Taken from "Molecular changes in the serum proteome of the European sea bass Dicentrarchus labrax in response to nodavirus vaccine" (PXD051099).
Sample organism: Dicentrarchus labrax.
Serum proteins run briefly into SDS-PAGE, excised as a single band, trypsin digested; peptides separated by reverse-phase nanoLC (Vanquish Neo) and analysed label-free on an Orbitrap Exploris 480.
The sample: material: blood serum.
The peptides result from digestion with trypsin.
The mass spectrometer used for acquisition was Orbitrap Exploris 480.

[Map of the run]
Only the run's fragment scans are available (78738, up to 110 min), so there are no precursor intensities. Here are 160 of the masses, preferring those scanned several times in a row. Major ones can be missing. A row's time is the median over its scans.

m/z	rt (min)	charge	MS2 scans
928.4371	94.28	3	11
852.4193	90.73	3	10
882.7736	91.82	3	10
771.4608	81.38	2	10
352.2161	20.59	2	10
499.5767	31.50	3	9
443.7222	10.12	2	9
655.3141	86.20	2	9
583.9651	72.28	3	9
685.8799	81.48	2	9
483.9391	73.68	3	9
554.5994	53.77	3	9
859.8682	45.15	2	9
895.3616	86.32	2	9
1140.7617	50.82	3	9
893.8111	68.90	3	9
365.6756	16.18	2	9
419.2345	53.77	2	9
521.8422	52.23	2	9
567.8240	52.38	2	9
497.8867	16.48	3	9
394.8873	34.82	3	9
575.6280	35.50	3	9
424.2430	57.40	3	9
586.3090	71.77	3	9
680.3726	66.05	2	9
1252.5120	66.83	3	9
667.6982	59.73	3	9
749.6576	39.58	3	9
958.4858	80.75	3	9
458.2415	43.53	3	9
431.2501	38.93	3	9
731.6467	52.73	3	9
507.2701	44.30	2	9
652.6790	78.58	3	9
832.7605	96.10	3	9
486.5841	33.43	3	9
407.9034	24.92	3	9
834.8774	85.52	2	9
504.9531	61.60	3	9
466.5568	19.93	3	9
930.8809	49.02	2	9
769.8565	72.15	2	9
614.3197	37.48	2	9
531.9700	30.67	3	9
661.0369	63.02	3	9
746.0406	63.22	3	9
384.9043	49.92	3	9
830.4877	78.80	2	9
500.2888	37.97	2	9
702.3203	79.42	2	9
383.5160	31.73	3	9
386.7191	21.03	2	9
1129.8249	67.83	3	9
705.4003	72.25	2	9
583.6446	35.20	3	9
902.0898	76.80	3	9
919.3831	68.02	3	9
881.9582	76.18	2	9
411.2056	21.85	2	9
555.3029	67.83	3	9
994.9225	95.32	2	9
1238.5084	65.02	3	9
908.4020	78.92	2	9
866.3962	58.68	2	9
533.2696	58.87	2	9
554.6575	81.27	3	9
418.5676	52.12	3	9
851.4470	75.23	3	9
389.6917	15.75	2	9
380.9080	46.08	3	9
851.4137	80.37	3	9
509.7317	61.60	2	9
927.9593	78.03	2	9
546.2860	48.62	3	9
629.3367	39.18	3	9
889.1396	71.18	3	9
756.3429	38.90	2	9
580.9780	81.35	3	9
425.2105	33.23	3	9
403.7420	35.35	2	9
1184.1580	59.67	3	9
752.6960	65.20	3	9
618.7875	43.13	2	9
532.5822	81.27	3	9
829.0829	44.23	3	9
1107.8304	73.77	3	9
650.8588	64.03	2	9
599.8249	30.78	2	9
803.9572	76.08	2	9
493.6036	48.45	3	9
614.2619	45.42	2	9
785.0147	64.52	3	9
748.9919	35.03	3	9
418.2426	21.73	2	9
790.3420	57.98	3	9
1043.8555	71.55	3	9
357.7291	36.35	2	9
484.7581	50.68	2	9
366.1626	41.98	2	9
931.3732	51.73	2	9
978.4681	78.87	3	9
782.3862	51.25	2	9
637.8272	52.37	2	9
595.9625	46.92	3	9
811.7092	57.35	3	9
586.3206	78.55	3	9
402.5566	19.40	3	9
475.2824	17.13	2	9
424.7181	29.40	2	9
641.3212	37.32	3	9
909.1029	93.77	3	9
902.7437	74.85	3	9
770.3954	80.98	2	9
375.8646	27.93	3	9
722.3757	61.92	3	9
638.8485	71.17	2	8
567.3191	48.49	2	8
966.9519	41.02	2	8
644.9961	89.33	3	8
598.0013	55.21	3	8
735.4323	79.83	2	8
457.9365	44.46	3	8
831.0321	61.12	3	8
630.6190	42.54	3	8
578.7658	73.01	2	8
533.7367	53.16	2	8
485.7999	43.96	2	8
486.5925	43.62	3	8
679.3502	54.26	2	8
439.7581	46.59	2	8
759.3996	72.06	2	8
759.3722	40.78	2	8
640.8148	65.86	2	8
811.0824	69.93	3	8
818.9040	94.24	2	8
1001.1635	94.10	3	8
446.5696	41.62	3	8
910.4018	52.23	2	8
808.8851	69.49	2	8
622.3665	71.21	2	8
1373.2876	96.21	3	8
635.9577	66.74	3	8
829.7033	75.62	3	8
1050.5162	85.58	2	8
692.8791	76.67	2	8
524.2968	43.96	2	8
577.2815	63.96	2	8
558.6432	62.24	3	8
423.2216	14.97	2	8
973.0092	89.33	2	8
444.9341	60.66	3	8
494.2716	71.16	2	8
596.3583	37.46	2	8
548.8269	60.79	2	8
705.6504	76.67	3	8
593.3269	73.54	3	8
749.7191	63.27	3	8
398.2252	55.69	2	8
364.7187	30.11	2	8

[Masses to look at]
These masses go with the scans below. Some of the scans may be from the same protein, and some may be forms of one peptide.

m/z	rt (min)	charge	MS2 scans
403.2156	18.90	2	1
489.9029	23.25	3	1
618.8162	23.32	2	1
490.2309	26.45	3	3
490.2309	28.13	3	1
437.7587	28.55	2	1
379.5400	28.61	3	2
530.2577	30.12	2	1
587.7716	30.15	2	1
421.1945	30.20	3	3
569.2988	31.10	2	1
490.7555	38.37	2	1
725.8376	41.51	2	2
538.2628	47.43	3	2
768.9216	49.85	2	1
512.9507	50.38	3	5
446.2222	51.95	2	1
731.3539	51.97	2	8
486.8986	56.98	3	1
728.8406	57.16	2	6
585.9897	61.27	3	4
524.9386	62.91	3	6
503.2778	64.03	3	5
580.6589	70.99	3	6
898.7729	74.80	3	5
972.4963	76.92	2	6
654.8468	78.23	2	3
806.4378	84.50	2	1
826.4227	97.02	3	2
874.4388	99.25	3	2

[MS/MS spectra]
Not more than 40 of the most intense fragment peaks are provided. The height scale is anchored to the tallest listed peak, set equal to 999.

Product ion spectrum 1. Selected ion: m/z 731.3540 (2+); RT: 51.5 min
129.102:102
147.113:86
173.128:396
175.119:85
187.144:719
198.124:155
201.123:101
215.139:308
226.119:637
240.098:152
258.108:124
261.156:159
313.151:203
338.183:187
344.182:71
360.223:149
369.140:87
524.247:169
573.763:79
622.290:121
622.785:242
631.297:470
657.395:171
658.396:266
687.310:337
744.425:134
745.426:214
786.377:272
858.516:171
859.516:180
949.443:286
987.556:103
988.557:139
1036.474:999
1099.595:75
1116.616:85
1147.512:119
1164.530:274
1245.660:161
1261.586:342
Top candidate: SLPQSYVYGEYR [99%]
Fragment annotation: 1036.47: y8, 226.12: int(PQ), 631.30: y10 2+, 173.13: a2, 1261.59: y10, 687.31: y5, 949.44: y7, 1164.53: y9, 786.38: y6, 622.79: y10-NH3 2+, 313.15: int(PQS), 338.18: y2, 524.25: y4, 198.12: int(PQ-CO), 622.29: y10-H2O 2+, 1147.51: y9-NH3, 201.12: b2, 175.12: y1, 573.76: y9-H2O 2+

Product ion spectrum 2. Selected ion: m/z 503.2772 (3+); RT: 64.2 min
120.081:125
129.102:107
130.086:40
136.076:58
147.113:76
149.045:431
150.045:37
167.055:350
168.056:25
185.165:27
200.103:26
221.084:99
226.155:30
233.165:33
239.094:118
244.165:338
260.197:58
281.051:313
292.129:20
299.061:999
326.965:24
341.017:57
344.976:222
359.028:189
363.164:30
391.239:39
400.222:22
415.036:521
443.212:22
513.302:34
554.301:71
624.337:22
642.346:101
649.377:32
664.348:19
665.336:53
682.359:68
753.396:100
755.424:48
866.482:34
Top candidate: AKAELELAQYMLK [99%]
Fragment annotation: 129.10: y1-H2O, 642.35: b6, 753.40: y6, 147.11: y1, 554.30: y4, 682.36: y5, 260.20: y2, 136.08: imm Y, 665.34: y5-NH3, 755.42: b7, 130.09: y1-NH3, 391.24: y3, 866.48: y7, 513.30: b5, 400.22: b4, 624.34: b6-H2O

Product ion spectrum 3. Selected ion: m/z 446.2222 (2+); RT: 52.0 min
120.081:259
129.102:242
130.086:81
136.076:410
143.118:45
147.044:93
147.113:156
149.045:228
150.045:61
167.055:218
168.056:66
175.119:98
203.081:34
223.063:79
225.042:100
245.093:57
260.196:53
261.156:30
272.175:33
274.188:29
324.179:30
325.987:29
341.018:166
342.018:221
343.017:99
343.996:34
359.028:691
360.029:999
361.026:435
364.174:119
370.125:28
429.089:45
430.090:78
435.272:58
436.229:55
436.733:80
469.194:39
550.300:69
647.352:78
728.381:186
Top candidate: FN(-17.03)PDFIR [40%]
Fragment annotation: 120.08: imm F, 364.17: y6-NH3 2+, 175.12: y1, 647.35: y5, 550.30: y4, 435.27: y3, 245.09: b2, 324.18: y5 2+

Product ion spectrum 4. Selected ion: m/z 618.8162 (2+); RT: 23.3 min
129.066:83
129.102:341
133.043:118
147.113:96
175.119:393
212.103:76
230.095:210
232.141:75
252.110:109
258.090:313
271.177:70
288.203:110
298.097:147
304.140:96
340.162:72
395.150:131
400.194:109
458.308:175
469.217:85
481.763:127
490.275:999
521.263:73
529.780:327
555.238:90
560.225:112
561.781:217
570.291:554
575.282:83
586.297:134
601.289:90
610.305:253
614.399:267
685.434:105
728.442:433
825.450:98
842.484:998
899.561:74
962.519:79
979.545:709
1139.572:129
Top candidate: PC(+57.02)HNNGVAVLR [99%]
Fragment annotation: 490.28: y9 2+, 842.48: y8, 979.55: y9, 570.29: y10 2+, 728.44: y7, 175.12: y1, 258.09: b2, 614.40: y6, 610.31: precursor-NH3 2+, 561.78: y10-NH3 2+, 230.10: a2, 458.31: y4, 298.10: int(C(+57.02)H), 395.15: b3, 1139.57: y10, 481.76: y9-NH3 2+, 133.04: imm C(cam), 288.20: y2, 252.11: int(HN), 962.52: y9-NH3, 271.18: y2-NH3

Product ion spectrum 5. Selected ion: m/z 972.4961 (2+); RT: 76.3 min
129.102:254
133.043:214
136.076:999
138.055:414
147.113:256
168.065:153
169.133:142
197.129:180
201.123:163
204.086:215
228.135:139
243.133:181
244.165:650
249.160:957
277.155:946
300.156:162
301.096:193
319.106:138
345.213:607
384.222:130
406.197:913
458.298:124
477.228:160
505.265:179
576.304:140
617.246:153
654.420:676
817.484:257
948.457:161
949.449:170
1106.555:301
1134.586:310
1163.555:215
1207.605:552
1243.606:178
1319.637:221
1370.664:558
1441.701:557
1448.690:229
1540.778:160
Top candidate: VGINIEGVDVSAGIQAGGC(+57.02)K [60%]
Fragment annotation: 147.11: y1, 129.10: a2, 133.04: imm C(cam), 1243.61: y13-H2O, 948.46: y10, 384.22: b4
Probable second peptide in the scan: YLEVAYTC(+57.02)EYPVITPK (2+), giving 244.17: y2, 277.16: b2, 345.21: y3, 406.20: b3, 458.30: y4, 505.27: b4, 576.30: b5, 654.42: y6, 817.48: y7, 1106.56: y9, 1207.61: y10, 1370.66: y11, 1441.70: y12, 1540.78: y13

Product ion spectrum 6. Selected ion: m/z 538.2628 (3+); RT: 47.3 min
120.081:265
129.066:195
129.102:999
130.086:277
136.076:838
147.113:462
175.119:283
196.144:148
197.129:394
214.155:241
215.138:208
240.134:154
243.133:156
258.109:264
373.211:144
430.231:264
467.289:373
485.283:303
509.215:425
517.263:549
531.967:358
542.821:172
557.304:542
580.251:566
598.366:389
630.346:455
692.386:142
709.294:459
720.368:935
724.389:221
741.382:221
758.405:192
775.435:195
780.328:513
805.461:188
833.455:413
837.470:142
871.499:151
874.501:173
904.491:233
Top candidate: RALSEYLAEASSC(+57.02)R [99%]
Fragment annotation: 720.37: b6, 136.08: imm Y, 580.25: y5, 557.30: b5, 780.33: y7, 709.29: y6, 509.22: y4, 833.46: b7, 175.12: y1, 904.49: b8, 805.46: a7
Probable second peptide in the scan: QLLEKELQLSGPEK (3+), giving 147.11: y1, 373.21: y3, 430.23: y4, 517.26: y5, 630.35: y6, 758.41: y7

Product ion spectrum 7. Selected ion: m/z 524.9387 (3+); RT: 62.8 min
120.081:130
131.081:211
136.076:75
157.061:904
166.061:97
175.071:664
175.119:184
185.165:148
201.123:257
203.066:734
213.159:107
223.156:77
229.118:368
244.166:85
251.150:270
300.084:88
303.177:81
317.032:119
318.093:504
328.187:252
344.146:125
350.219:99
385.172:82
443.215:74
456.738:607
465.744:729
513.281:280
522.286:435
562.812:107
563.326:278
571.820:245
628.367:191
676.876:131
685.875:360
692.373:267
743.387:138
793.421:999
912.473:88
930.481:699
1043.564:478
Top candidate: SDDLVLHTEFLQR [99%]
Fragment annotation: 793.42: y6, 203.07: b2, 465.74: y7 2+, 930.48: y7, 175.07: a2, 456.74: y7-H2O 2+, 318.09: b3, 1043.56: y8, 522.29: y8 2+, 229.12: int(DL), 685.88: y11 2+, 513.28: y8-H2O 2+, 563.33: y4, 251.15: int(LH), 692.37: y5, 201.12: int(DL-CO), 328.19: int(DLV), 571.82: y9 2+, 628.37: y10 2+, 175.12: y1, 185.17: int(LV-CO), 743.39: y12 2+, 676.88: y11-H2O 2+, 120.08: imm F, 344.15: int(DDL), 213.16: int(LV), 562.81: y9-H2O 2+, 350.22: int(VLH), 300.08: b3-H2O, 912.47: y7-H2O, 303.18: y2, 223.16: int(LH-CO), 443.22: int(DDLV)

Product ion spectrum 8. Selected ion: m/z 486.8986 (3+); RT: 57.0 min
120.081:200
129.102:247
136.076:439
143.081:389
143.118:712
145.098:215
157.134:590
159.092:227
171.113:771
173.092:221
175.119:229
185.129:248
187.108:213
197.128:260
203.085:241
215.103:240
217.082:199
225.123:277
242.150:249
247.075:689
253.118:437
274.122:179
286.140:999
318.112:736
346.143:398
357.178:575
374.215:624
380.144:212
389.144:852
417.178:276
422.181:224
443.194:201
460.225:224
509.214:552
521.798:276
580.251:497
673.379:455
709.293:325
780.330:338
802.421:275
Top candidate: ALSEYLAEASSC(+57.02)R via the M+2 peak [99%]
Fragment annotation: 157.13: a2, 509.21: y4, 580.25: y5, 136.08: imm Y, 346.14: y6-H2O 2+, 780.33: y7, 709.29: y6, 185.13: b2, 175.12: y1, 422.18: y3, 380.14: int(SEY)

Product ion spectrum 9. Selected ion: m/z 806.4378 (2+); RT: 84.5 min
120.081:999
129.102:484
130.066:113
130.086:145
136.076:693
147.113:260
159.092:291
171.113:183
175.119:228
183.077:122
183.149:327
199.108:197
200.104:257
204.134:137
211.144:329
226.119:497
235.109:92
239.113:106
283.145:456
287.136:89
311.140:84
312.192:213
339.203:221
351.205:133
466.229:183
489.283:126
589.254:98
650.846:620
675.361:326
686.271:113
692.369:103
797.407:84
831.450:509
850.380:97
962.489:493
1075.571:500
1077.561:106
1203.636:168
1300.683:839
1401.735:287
Top candidate: LPTPQLMGVWGSAVR [99%]
Fragment annotation: 1300.68: y12, 650.85: y12 2+, 831.45: y8, 1075.57: y10, 226.12: int(PQ), 962.49: y9, 211.14: b2, 183.15: a2, 675.36: y6, 159.09: imm W, 1401.74: y13, 175.12: y1, 339.20: int(PQL), 312.19: b3, 199.11: int(PT), 171.11: int(AV), 1203.64: y11, 489.28: y5, 692.37: y13-H2O 2+

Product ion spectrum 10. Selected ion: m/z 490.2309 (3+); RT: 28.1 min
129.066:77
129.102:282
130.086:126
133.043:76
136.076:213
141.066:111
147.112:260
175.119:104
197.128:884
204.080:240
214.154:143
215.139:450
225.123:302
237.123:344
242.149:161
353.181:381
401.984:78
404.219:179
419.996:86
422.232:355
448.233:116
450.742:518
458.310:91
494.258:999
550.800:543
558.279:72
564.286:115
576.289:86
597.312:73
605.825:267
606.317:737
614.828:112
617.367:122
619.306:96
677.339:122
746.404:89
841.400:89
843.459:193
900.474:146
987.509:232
Top candidate: C(+57.02)APC(+57.02)HNN(+0.98)GVAVLR [25%]; C(+57.02)APC(+57.02)HN(+0.98)NGVAVLR [10%]
Fragment annotation under the best match: 422.23: y8 2+, 204.08: a2, 843.46: y8, 175.12: y1, 619.31: y11 2+, 458.31: y4, 133.04: a1

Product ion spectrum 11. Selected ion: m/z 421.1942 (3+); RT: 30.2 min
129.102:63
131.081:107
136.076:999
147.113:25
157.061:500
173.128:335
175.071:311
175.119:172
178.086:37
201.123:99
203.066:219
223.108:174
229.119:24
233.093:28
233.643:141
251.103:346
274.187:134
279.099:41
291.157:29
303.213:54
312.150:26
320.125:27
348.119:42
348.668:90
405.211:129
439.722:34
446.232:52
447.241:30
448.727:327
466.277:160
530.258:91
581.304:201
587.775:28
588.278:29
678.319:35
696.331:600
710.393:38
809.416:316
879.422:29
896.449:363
Top candidate: SDYSLDDYKR [99%]
Fragment annotation: 136.08: imm Y, 696.33: y5, 896.45: y7, 251.10: int(YS), 173.13: int(SL-CO), 448.73: y7 2+, 809.42: y6, 175.07: a2, 203.07: b2, 581.30: y4, 223.11: int(YS-CO), 175.12: y1, 466.28: y3, 233.64: y3 2+, 405.21: y6 2+, 201.12: int(SL), 530.26: y8 2+, 348.67: y5 2+, 303.21: y2, 348.12: b3-H2O, 279.10: int(DY), 678.32: y5-H2O, 439.72: y7-H2O 2+, 291.16: y4 2+, 588.28: y9 2+ isotope, 879.42: y7-NH3, 587.78: y9 2+, 233.09: int(YS-H2O), 229.12: int(LD)

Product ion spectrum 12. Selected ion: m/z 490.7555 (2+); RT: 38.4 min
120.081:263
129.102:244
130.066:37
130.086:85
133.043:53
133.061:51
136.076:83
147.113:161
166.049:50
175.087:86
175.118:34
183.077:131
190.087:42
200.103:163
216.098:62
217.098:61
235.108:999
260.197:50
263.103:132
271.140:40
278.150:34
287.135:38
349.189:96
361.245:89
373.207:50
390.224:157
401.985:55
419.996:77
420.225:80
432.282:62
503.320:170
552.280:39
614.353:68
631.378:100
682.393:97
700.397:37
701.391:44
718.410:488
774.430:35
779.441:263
Top candidate: DFSQAATLK [99%]
Fragment annotation: 235.11: a2, 718.41: y7, 120.08: imm F, 129.10: y1-H2O, 503.32: y5, 200.10: int(QA), 147.11: y1, 263.10: b2, 631.38: y6, 361.25: y3, 130.09: y1-NH3, 614.35: y6-NH3, 216.10: int(SQ), 432.28: y4, 260.20: y2, 271.14: int(QAA), 287.14: int(SQA), 700.40: y7-H2O

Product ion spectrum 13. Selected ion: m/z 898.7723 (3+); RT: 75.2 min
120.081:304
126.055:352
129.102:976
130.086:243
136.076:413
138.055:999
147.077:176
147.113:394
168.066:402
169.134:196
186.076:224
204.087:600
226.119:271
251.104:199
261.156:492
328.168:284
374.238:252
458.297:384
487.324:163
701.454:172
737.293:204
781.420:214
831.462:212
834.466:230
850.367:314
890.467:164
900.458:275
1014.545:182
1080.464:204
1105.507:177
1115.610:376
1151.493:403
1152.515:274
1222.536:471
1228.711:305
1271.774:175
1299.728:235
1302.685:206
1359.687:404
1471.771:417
Top candidate: DYGTHYITEAALGGDYEHTIILNK [99%]
Fragment annotation: 129.10: y1-H2O, 261.16: y2, 1222.54: b11, 136.08: imm Y, 1359.69: y12, 1151.49: b10, 147.11: y1, 850.37: b7, 374.24: y3, 130.09: y1-NH3, 1302.69: y11, 737.29: b6, 1080.46: b9, 251.10: a2, 701.45: y6, 487.32: y4

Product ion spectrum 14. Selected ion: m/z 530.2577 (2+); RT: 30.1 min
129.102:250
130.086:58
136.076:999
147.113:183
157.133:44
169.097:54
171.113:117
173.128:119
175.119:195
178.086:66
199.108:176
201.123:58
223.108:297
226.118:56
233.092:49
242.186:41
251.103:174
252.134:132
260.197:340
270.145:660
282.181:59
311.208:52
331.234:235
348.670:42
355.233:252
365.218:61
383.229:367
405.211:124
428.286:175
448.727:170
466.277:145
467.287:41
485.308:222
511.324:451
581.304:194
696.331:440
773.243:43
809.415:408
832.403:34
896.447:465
Relative to scan 11, this peptide measures about 202.06 Da lighter. Recurring here: that scan's y3, y4, y5, y5 2+, y6, y6 2+, y7 and y7 2+.
Top candidate: YSLDDYKR [99%]
Fragment annotation: 136.08: imm Y, 896.45: y7, 696.33: y5, 809.42: y6, 223.11: a2, 175.12: y1, 581.30: y4, 251.10: b2, 448.73: y7 2+, 466.28: y3, 405.21: y6 2+, 173.13: int(SL-CO), 201.12: int(SL), 233.09: b2-H2O, 348.67: y5 2+

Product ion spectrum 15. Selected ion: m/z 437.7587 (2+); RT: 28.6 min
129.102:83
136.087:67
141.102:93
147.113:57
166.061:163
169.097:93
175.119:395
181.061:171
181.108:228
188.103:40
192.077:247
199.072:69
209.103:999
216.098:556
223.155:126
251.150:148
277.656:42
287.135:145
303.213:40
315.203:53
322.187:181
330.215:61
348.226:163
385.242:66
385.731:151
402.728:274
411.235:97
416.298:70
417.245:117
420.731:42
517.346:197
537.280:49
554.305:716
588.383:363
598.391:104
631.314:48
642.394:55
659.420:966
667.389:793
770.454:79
Top candidate: SQAATLKR [99%]
Fragment annotation: 659.42: y6, 216.10: b2, 175.12: y1, 588.38: y5, 517.35: y4, 385.73: y7-NH3 2+, 287.14: b3, 770.45: y7-NH3, 416.30: y3, 199.07: b2-NH3, 385.24: y7-H2O 2+, 330.22: y6 2+, 642.39: y6-NH3, 303.21: y2, 188.10: a2

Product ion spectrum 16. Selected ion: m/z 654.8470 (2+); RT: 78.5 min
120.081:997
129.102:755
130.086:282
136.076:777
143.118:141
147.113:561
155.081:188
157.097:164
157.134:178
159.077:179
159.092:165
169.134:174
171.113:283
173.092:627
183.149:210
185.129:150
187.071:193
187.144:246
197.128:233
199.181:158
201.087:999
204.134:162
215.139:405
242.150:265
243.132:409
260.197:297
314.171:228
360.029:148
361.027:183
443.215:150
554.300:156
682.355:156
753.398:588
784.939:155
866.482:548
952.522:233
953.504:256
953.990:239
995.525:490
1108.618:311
Against scan 2, the neutral mass is about 199.13 Da lighter. Shared peaks include that scan's y1, y2, y4, y5, y6 and y7. Shifted by that mass: scan 2's b4 to 201.09 (b2 here), b5 to 314.17 (b3 here), b6 to 443.22 (b4 here).
Top candidate: AELELAQYMLK [99%]
Fragment annotation: 201.09: b2, 136.08: imm Y, 129.10: y1-H2O, 173.09: a2, 753.40: y6, 147.11: y1, 866.48: y7, 995.53: y8, 243.13: int(EL), 215.14: int(EL-CO), 1108.62: y9, 260.20: y2, 130.09: y1-NH3, 314.17: b3, 157.13: int(LA-CO), 554.30: y4, 682.36: y5, 185.13: int(LA), 443.22: b4

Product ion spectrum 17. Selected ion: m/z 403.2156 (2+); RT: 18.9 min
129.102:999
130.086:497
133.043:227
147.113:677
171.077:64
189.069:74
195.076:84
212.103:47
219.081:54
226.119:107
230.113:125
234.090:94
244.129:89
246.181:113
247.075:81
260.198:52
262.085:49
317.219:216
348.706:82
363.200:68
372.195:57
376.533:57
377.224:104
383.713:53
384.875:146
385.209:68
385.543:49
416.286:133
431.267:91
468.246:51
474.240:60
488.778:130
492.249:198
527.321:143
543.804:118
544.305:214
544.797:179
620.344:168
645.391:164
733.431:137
Top candidate: C(+57.02)TQVGLK [99%]
Fragment annotation: 129.10: y1-H2O, 147.11: y1, 130.09: y1-NH3, 133.04: a1, 317.22: y3, 645.39: y6, 527.32: y5-NH3, 416.29: y4, 234.09: a2, 260.20: y2, 262.09: b2

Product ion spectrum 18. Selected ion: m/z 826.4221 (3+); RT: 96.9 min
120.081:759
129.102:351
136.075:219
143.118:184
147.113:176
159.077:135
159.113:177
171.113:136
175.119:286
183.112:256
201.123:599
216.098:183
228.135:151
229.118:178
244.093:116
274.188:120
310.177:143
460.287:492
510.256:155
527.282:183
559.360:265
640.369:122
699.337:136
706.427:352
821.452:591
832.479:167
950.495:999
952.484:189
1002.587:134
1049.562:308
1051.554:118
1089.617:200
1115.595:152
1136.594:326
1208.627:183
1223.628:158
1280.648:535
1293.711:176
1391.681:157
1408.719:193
Top candidate: GLLNEIGGDTVQGSSVEDFVSVVR [99%]
Fragment annotation: 950.50: y8, 120.08: imm F, 201.12: int(TV), 821.45: y7, 1280.65: y12, 460.29: y4, 706.43: y6, 1136.59: y10, 1049.56: y9, 175.12: y1, 559.36: y5, 183.11: int(TV-H2O), 1408.72: y13, 143.12: a2, 216.10: int(NE-CO), 527.28: b5, 229.12: int(VE), 1223.63: y11, 1391.68: y13-NH3, 510.26: b5-NH3, 228.14: int(LN), 171.11: b2, 640.37: b6, 274.19: y2, 244.09: int(NE)

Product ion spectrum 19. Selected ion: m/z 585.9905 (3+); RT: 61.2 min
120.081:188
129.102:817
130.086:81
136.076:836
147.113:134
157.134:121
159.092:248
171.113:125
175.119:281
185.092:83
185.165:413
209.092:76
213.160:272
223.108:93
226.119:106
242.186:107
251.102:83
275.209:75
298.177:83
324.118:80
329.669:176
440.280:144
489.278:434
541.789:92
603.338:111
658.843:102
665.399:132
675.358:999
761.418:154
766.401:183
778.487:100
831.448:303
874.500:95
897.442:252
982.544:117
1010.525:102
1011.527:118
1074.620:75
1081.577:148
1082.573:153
Relative to scan 9, this peptide measures about 144.09 Da heavier. Recurring here: scan 9's y1, y5, y6 and y8.
Top candidate: KLPTPQLM(+15.99)GVWGSAVR [99%]
Fragment annotation: 675.36: y6, 489.28: y5, 831.45: y8, 175.12: y1, 159.09: imm W, 329.67: y6-NH3 2+, 665.40: b6, 982.54: b9, 242.19: b2, 658.84: y12 2+, 778.49: b7

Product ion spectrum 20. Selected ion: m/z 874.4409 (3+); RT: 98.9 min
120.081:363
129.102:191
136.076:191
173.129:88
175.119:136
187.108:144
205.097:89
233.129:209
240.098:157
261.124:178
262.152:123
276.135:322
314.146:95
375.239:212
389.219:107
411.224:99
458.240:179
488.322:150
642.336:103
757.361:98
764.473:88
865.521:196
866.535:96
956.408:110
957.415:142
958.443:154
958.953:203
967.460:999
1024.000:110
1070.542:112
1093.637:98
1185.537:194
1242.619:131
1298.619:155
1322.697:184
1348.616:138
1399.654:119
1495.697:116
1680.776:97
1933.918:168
Top candidate: VSIGFAIPGVGQFGFNFNDDKYTK [90%]
Fragment annotation: 967.46: y17 2+, 120.08: imm F, 276.14: int(QF), 958.95: y17-NH3 2+, 129.10: y1-H2O, 136.08: imm Y, 1933.92: y17, 958.44: y17-H2O 2+, 187.11: b2, 1348.62: y11, 1495.70: y12, 1024.00: y18 2+, 389.22: int(IGFA), 411.22: y3, 1680.78: y14, 205.10: int(GF)

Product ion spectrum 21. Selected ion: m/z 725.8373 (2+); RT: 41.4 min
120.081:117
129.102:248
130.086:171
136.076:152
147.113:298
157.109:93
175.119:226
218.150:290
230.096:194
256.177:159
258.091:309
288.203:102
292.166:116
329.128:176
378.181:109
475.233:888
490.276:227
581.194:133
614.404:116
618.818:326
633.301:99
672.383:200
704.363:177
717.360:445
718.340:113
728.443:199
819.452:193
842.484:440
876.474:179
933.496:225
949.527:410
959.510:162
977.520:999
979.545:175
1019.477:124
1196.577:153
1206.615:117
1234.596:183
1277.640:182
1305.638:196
Relative to scan 4, the neutral mass is about 214.04 Da heavier. Shared peaks include that scan's y1, y2, y6, y7, y8, y9 and y9 2+.
Top candidate: C(+39.99)APC(+57.02)HNNGVAVLR [75%]
Fragment annotation: 842.48: y8, 618.82: y11 2+, 490.28: y9 2+, 175.12: y1, 728.44: y7, 979.55: y9, 614.40: y6, 288.20: y2, 157.11: y1-H2O

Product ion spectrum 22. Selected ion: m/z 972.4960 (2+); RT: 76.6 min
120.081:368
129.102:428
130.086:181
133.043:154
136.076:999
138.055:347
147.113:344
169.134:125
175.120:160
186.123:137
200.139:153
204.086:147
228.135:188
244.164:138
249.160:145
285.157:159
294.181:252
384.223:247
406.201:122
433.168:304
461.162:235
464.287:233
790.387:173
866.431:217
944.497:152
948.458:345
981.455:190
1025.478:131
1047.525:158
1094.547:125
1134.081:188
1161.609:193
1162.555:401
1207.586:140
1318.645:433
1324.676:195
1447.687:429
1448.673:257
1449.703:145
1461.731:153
Top candidate: VGINIEGVDVSAGIQAGGC(+57.02)K [90%]
Fragment annotation: 1318.65: y14, 1447.69: y15, 129.10: a2, 1162.56: y12, 948.46: y10, 147.11: y1, 384.22: b4, 130.09: y1-NH3, 790.39: y8, 285.16: int(GIN), 1047.53: y11, 133.04: imm C(cam)

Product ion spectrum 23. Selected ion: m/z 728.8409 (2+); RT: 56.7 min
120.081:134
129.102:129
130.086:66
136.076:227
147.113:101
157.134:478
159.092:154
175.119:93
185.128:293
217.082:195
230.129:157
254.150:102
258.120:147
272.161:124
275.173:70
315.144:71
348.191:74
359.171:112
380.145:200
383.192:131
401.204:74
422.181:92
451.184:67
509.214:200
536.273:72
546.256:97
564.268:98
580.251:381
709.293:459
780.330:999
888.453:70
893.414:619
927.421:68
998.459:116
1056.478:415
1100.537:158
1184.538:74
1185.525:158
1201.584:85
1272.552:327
Against scan 6, the neutral mass is about 156.10 Da lighter. Recurring here: that scan's y1, y4, y5, y6 and y7. Moved by the same mass: that scan's b5 to 401.20 (b4 here), b6 to 564.27 (b5 here).
Top candidate: ALSEYLAEASSC(+57.02)R [99%]
Fragment annotation: 780.33: y7, 893.41: y8, 157.13: a2, 709.29: y6, 1056.48: y9, 580.25: y5, 1272.55: y11, 185.13: b2, 136.08: imm Y, 380.15: int(SEY), 509.21: y4, 217.08: int(SE), 1185.53: y10, 383.19: b4-H2O, 272.16: b3, 254.15: b3-H2O, 564.27: b5, 546.26: b5-H2O, 175.12: y1, 422.18: y3, 401.20: b4, 348.19: int(YLA), 536.27: a5

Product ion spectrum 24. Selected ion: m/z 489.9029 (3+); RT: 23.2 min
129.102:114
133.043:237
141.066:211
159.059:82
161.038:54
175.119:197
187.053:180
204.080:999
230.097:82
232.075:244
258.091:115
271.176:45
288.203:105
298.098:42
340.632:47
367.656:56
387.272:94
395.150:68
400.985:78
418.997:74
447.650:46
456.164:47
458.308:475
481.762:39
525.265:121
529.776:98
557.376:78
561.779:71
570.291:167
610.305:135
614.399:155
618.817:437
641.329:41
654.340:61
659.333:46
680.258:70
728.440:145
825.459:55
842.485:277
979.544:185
Relative to scan 4, this peptide measures about 231.07 Da heavier. Recurring here: scan 4's y1, y2, y4, y6, y7, y8, y9 and y10 2+.
Top candidate: C(+57.02)APC(+57.02)HNNGVAVLR [99%]
Fragment annotation: 204.08: a2, 458.31: y4, 618.82: y11 2+, 842.49: y8, 232.08: b2, 133.04: a1, 175.12: y1, 979.54: y9, 570.29: y10 2+, 614.40: y6, 728.44: y7, 610.31: y11-NH3 2+, 258.09: int(PC(+57.02)), 288.20: y2, 387.27: y3, 230.10: int(PC(+57.02)-CO), 557.38: y5, 561.78: y10-NH3 2+, 680.26: int(PC(+57.02)HNNG), 395.15: int(PC(+57.02)H), 654.34: y12 2+, 825.46: y8-NH3, 456.16: b8 2+, 447.65: b8-NH3 2+, 271.18: y2-NH3, 298.10: int(C(+57.02)H), 481.76: y9-NH3 2+

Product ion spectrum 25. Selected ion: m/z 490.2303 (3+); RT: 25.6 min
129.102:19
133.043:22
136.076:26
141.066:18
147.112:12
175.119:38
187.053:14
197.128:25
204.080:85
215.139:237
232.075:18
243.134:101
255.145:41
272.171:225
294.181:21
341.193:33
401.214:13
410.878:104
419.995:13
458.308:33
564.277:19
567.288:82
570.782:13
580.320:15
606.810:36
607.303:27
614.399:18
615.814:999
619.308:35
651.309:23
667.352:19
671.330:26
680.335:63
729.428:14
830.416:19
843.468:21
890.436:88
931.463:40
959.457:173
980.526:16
Compared with scan 24, the neutral mass is about 0.98 Da heavier. The peaks in common include scan 24's b2, y1, y4 and y6. Moved by the same mass, divided by the ion's charge: scan 24's y7 to 729.43, y8 to 843.47, y9 to 980.53, y10 2+ to 570.78, y11 2+ to 619.31.
Top candidate: C(+57.02)APC(+57.02)HNN(+0.98)GVAVLR [90%]
Fragment annotation: 204.08: a2, 175.12: y1, 619.31: y11 2+, 458.31: y4, 133.04: a1, 843.47: y8, 614.40: y6, 232.08: b2, 980.53: y9, 729.43: y7, 570.78: y10 2+

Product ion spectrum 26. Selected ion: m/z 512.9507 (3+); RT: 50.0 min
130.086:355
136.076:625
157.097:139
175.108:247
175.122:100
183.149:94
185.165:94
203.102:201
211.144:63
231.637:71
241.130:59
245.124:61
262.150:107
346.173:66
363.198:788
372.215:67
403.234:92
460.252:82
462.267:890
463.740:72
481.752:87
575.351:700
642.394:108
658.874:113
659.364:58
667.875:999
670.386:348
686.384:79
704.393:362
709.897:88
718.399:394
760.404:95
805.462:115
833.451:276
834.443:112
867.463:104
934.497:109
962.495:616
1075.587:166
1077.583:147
Top candidate: TTTRPLYELVTSR [99%]
Fragment annotation: 667.88: y11 2+, 462.27: y4, 363.20: y3, 575.35: y5, 136.08: imm Y, 962.50: b8, 718.40: y12 2+, 704.39: y6, 670.39: b6, 833.45: b7, 175.11: a2, 203.10: b2, 1075.59: b9, 805.46: a7, 658.87: y11-H2O 2+, 934.50: a8, 642.39: a6, 262.15: y2, 867.46: y7, 175.12: y1, 183.15: int(PL-CO), 481.75: b8 2+, 460.25: b4, 686.38: y6-H2O, 231.64: y4 2+, 346.17: y3-NH3, 211.14: int(PL), 245.12: y2-NH3, 659.36: y11-NH3 2+

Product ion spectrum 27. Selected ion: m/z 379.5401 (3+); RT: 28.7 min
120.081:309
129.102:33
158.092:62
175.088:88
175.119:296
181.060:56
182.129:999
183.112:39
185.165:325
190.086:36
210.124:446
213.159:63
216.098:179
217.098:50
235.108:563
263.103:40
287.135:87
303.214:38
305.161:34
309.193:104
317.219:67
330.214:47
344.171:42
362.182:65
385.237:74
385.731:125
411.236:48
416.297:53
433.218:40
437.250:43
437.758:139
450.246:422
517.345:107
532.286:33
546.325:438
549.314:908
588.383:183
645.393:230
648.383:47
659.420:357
Relative to scan 12, this peptide measures about 156.10 Da heavier. Shared peaks include scan 12's b2. Moved by the same mass: that scan's y1 to 303.21 (y2 here), y2 to 416.30 (y3 here), y3 to 517.35 (y4 here), y4 to 588.38 (y5 here), y5 to 659.42 (y6 here).
Top candidate: DFSQAATLKR [99%]
Fragment annotation: 235.11: a2, 659.42: y6, 120.08: imm F, 175.12: y1, 588.38: y5, 437.76: y8 2+, 385.73: y7-NH3 2+, 517.35: y4, 287.14: int(SQA), 385.24: y7-H2O 2+, 158.09: y1-NH3, 416.30: y3, 330.21: y6 2+, 263.10: b2, 303.21: y2

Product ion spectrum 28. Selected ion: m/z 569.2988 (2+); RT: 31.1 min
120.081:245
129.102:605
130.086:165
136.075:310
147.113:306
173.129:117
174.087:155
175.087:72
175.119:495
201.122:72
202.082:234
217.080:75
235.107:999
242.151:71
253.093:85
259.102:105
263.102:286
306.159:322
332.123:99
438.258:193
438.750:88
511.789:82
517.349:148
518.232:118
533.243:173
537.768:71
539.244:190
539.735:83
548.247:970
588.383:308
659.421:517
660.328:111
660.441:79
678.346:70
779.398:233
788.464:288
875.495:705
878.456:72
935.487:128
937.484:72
Relative to scan 27, this peptide measures about 0.98 Da heavier. The peaks in common include scan 27's b2, y1, y4, y5 and y6. Moved by the same mass, divided by the ion's charge: that scan's y8 2+ to 438.26.
Top candidate: DFSQ(+0.98)AATLKR [99%]
Fragment annotation: 235.11: a2, 875.50: y8, 659.42: y6, 175.12: y1, 588.38: y5, 788.46: y7, 263.10: b2, 120.08: imm F, 438.26: y8 2+, 517.35: y4, 332.12: b3-H2O, 511.79: y9 2+

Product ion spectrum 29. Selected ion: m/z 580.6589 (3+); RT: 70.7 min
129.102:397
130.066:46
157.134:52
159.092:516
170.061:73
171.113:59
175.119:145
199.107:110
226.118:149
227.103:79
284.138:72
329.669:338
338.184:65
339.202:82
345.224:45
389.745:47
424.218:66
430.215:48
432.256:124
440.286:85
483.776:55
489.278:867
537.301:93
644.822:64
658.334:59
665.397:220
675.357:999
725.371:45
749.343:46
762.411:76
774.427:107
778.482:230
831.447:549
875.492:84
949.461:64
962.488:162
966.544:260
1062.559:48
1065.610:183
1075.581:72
Relative to scan 19, the neutral mass is about 15.99 Da lighter. Shared peaks include scan 19's b6, b7, y1, y5, y6 and y8. Shifted by that mass: scan 19's b9 to 966.54.
Top candidate: KLPTPQLMGVWGSAVR [99%]
Fragment annotation: 675.36: y6, 489.28: y5, 831.45: y8, 159.09: imm W, 329.67: y6-NH3 2+, 966.54: b9, 778.48: b7, 665.40: b6, 1065.61: b10, 962.49: y9, 226.12: int(PQ), 175.12: y1, 432.26: y4, 199.11: int(PT), 774.43: y7, 537.30: int(PTPQL), 440.29: b4, 339.20: int(PQL), 1075.58: y10, 424.22: int(PTPQ), 338.18: y6 2+, 171.11: int(AV), 658.33: y6-NH3, 483.78: b9 2+, 389.75: b7 2+, 345.22: y3

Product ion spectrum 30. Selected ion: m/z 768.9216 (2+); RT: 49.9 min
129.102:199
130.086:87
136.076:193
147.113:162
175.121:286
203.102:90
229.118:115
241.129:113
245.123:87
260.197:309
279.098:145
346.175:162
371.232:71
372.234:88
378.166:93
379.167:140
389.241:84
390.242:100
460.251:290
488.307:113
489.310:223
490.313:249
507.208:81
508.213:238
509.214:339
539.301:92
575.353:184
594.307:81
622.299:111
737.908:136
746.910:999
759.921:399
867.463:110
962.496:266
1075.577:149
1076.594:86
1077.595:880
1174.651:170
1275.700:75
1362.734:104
Same neutral mass as scan 26, at another charge and at about the same time. Shared peaks include that scan's b2, b4, b8, b9, y1, y5 and y7.
Top candidate: TTTRPLYELVTSR [99%]
Fragment annotation: 1077.60: y9, 759.92: precursor-H2O 2+, 460.25: b4, 175.12: y1, 962.50: b8, 136.08: imm Y, 575.35: y5, 1174.65: b10, 346.18: y3-NH3, 1075.58: b9, 867.46: y7, 1362.73: b12, 539.30: y9 2+, 203.10: b2, 245.12: y2-NH3, 1275.70: b11

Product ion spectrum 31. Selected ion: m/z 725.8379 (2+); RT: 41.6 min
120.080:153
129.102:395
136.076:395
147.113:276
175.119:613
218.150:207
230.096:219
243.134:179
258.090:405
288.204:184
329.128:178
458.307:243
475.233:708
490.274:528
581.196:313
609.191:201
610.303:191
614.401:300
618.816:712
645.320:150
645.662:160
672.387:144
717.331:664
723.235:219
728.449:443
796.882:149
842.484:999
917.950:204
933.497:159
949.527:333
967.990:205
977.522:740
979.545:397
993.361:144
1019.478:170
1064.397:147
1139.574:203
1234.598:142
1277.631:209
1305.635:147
Top candidate: none found

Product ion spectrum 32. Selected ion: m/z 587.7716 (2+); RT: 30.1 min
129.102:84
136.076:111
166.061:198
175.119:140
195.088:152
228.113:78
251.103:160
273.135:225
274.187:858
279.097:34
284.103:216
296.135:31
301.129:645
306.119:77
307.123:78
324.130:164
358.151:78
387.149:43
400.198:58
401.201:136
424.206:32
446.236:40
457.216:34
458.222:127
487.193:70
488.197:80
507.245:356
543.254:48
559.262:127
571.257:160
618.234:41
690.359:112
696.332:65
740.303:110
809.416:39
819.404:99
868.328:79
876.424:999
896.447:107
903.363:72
Compared with scan 11, this peptide measures about 87.03 Da lighter. Shared peaks include that scan's y1, y5, y6 and y7.
Top candidate: DYSLDDYKR [70%]
Fragment annotation: 251.10: a2, 175.12: y1, 136.08: imm Y, 896.45: y7, 696.33: y5, 809.42: y6, 279.10: b2

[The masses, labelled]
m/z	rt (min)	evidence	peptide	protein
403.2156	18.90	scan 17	C(+57.02)TQVGLK	Complement component C8 beta chain (A0A8C4ETN9)
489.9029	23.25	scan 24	C(+57.02)APC(+57.02)HNNGVAVLR	Complement component C8 beta chain (A0A8C4ETN9)
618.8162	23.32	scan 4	PC(+57.02)HNNGVAVLR	Complement component C8 beta chain (A0A8C4ETN9)
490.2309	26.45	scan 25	C(+57.02)APC(+57.02)HNN(+0.98)GVAVLR	Complement component C8 beta chain (A0A8C4ETN9)
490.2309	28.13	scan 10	C(+57.02)APC(+57.02)HNN(+0.98)GVAVLR (only a guess)	Complement component C8 beta chain (A0A8C4ETN9), if the peptide is right
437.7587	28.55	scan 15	SQAATLKR	Complement component C8 beta chain (A0A8C4ETN9)
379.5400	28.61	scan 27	DFSQAATLKR	Complement component C8 beta chain (A0A8C4ETN9)
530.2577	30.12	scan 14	YSLDDYKR	Complement component C8 beta chain (A0A8C4ETN9)
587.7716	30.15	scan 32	DYSLDDYKR (uncertain)	Complement component C8 beta chain (A0A8C4ETN9), if the peptide is right
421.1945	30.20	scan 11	SDYSLDDYKR	Complement component C8 beta chain (A0A8C4ETN9)
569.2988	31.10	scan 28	DFSQ(+0.98)AATLKR	Complement component C8 beta chain (A0A8C4ETN9)
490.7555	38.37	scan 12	DFSQAATLK	Complement component C8 beta chain (A0A8C4ETN9)
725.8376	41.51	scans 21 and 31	C(+39.99)APC(+57.02)HNNGVAVLR (uncertain)	Complement component C8 beta chain (A0A8C4ETN9), if the peptide is right
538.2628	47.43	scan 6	RALSEYLAEASSC(+57.02)R	Complement component C8 beta chain (A0A8C4ETN9)
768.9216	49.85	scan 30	TTTRPLYELVTSR	Complement component C8 beta chain (A0A8C4ETN9)
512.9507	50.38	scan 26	TTTRPLYELVTSR	Complement component C8 beta chain (A0A8C4ETN9)
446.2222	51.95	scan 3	FN(-17.03)PDFIR (only a guess)	Complement component C8 beta chain (A0A8C4ETN9), if the peptide is right
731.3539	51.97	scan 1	SLPQSYVYGEYR	Complement component C8 beta chain (A0A8C4ETN9)
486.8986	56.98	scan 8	ALSEYLAEASSC(+57.02)R via the M+2 peak	Complement component C8 beta chain (A0A8C4ETN9)
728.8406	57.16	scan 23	ALSEYLAEASSC(+57.02)R	Complement component C8 beta chain (A0A8C4ETN9)
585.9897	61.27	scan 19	KLPTPQLM(+15.99)GVWGSAVR	Complement component C8 beta chain (A0A8C4ETN9)
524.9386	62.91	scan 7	SDDLVLHTEFLQR	Complement component C8 beta chain (A0A8C4ETN9)
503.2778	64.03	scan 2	AKAELELAQYMLK	Complement component C8 beta chain (A0A8C4ETN9)
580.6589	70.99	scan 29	KLPTPQLMGVWGSAVR	Complement component C8 beta chain (A0A8C4ETN9)
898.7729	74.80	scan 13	DYGTHYITEAALGGDYEHTIILNK	Complement component C8 beta chain (A0A8C4ETN9)
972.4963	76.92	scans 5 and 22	VGINIEGVDVSAGIQAGGC(+57.02)K	Complement component C8 beta chain (A0A8C4ETN9)
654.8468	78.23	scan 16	AELELAQYMLK	Complement component C8 beta chain (A0A8C4ETN9)
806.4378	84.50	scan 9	LPTPQLMGVWGSAVR	Complement component C8 beta chain (A0A8C4ETN9)
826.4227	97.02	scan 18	GLLNEIGGDTVQGSSVEDFVSVVR	Complement component C8 beta chain (A0A8C4ETN9)
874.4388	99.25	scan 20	VSIGFAIPGVGQFGFNFNDDKYTK	Complement component C8 beta chain (A0A8C4ETN9)

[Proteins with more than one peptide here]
- Scans 1, 2, 4, 6, 7, 8, 9, 11, 12, 13, 14, 15, 16, 17, 18, 19, 20, 22, 23, 24, 25, 26, 27, 28, 29 and 30: 21 peptides of Complement component C8 beta chain (A0A8C4ETN9). These scans cover residues 225-248, 266-291, 294-305, 310-333, 339-399, 413-428, 436-458 and 462-488 of its 563 residues. Scans 3, 5, 10, 21 and 32 may belong here too.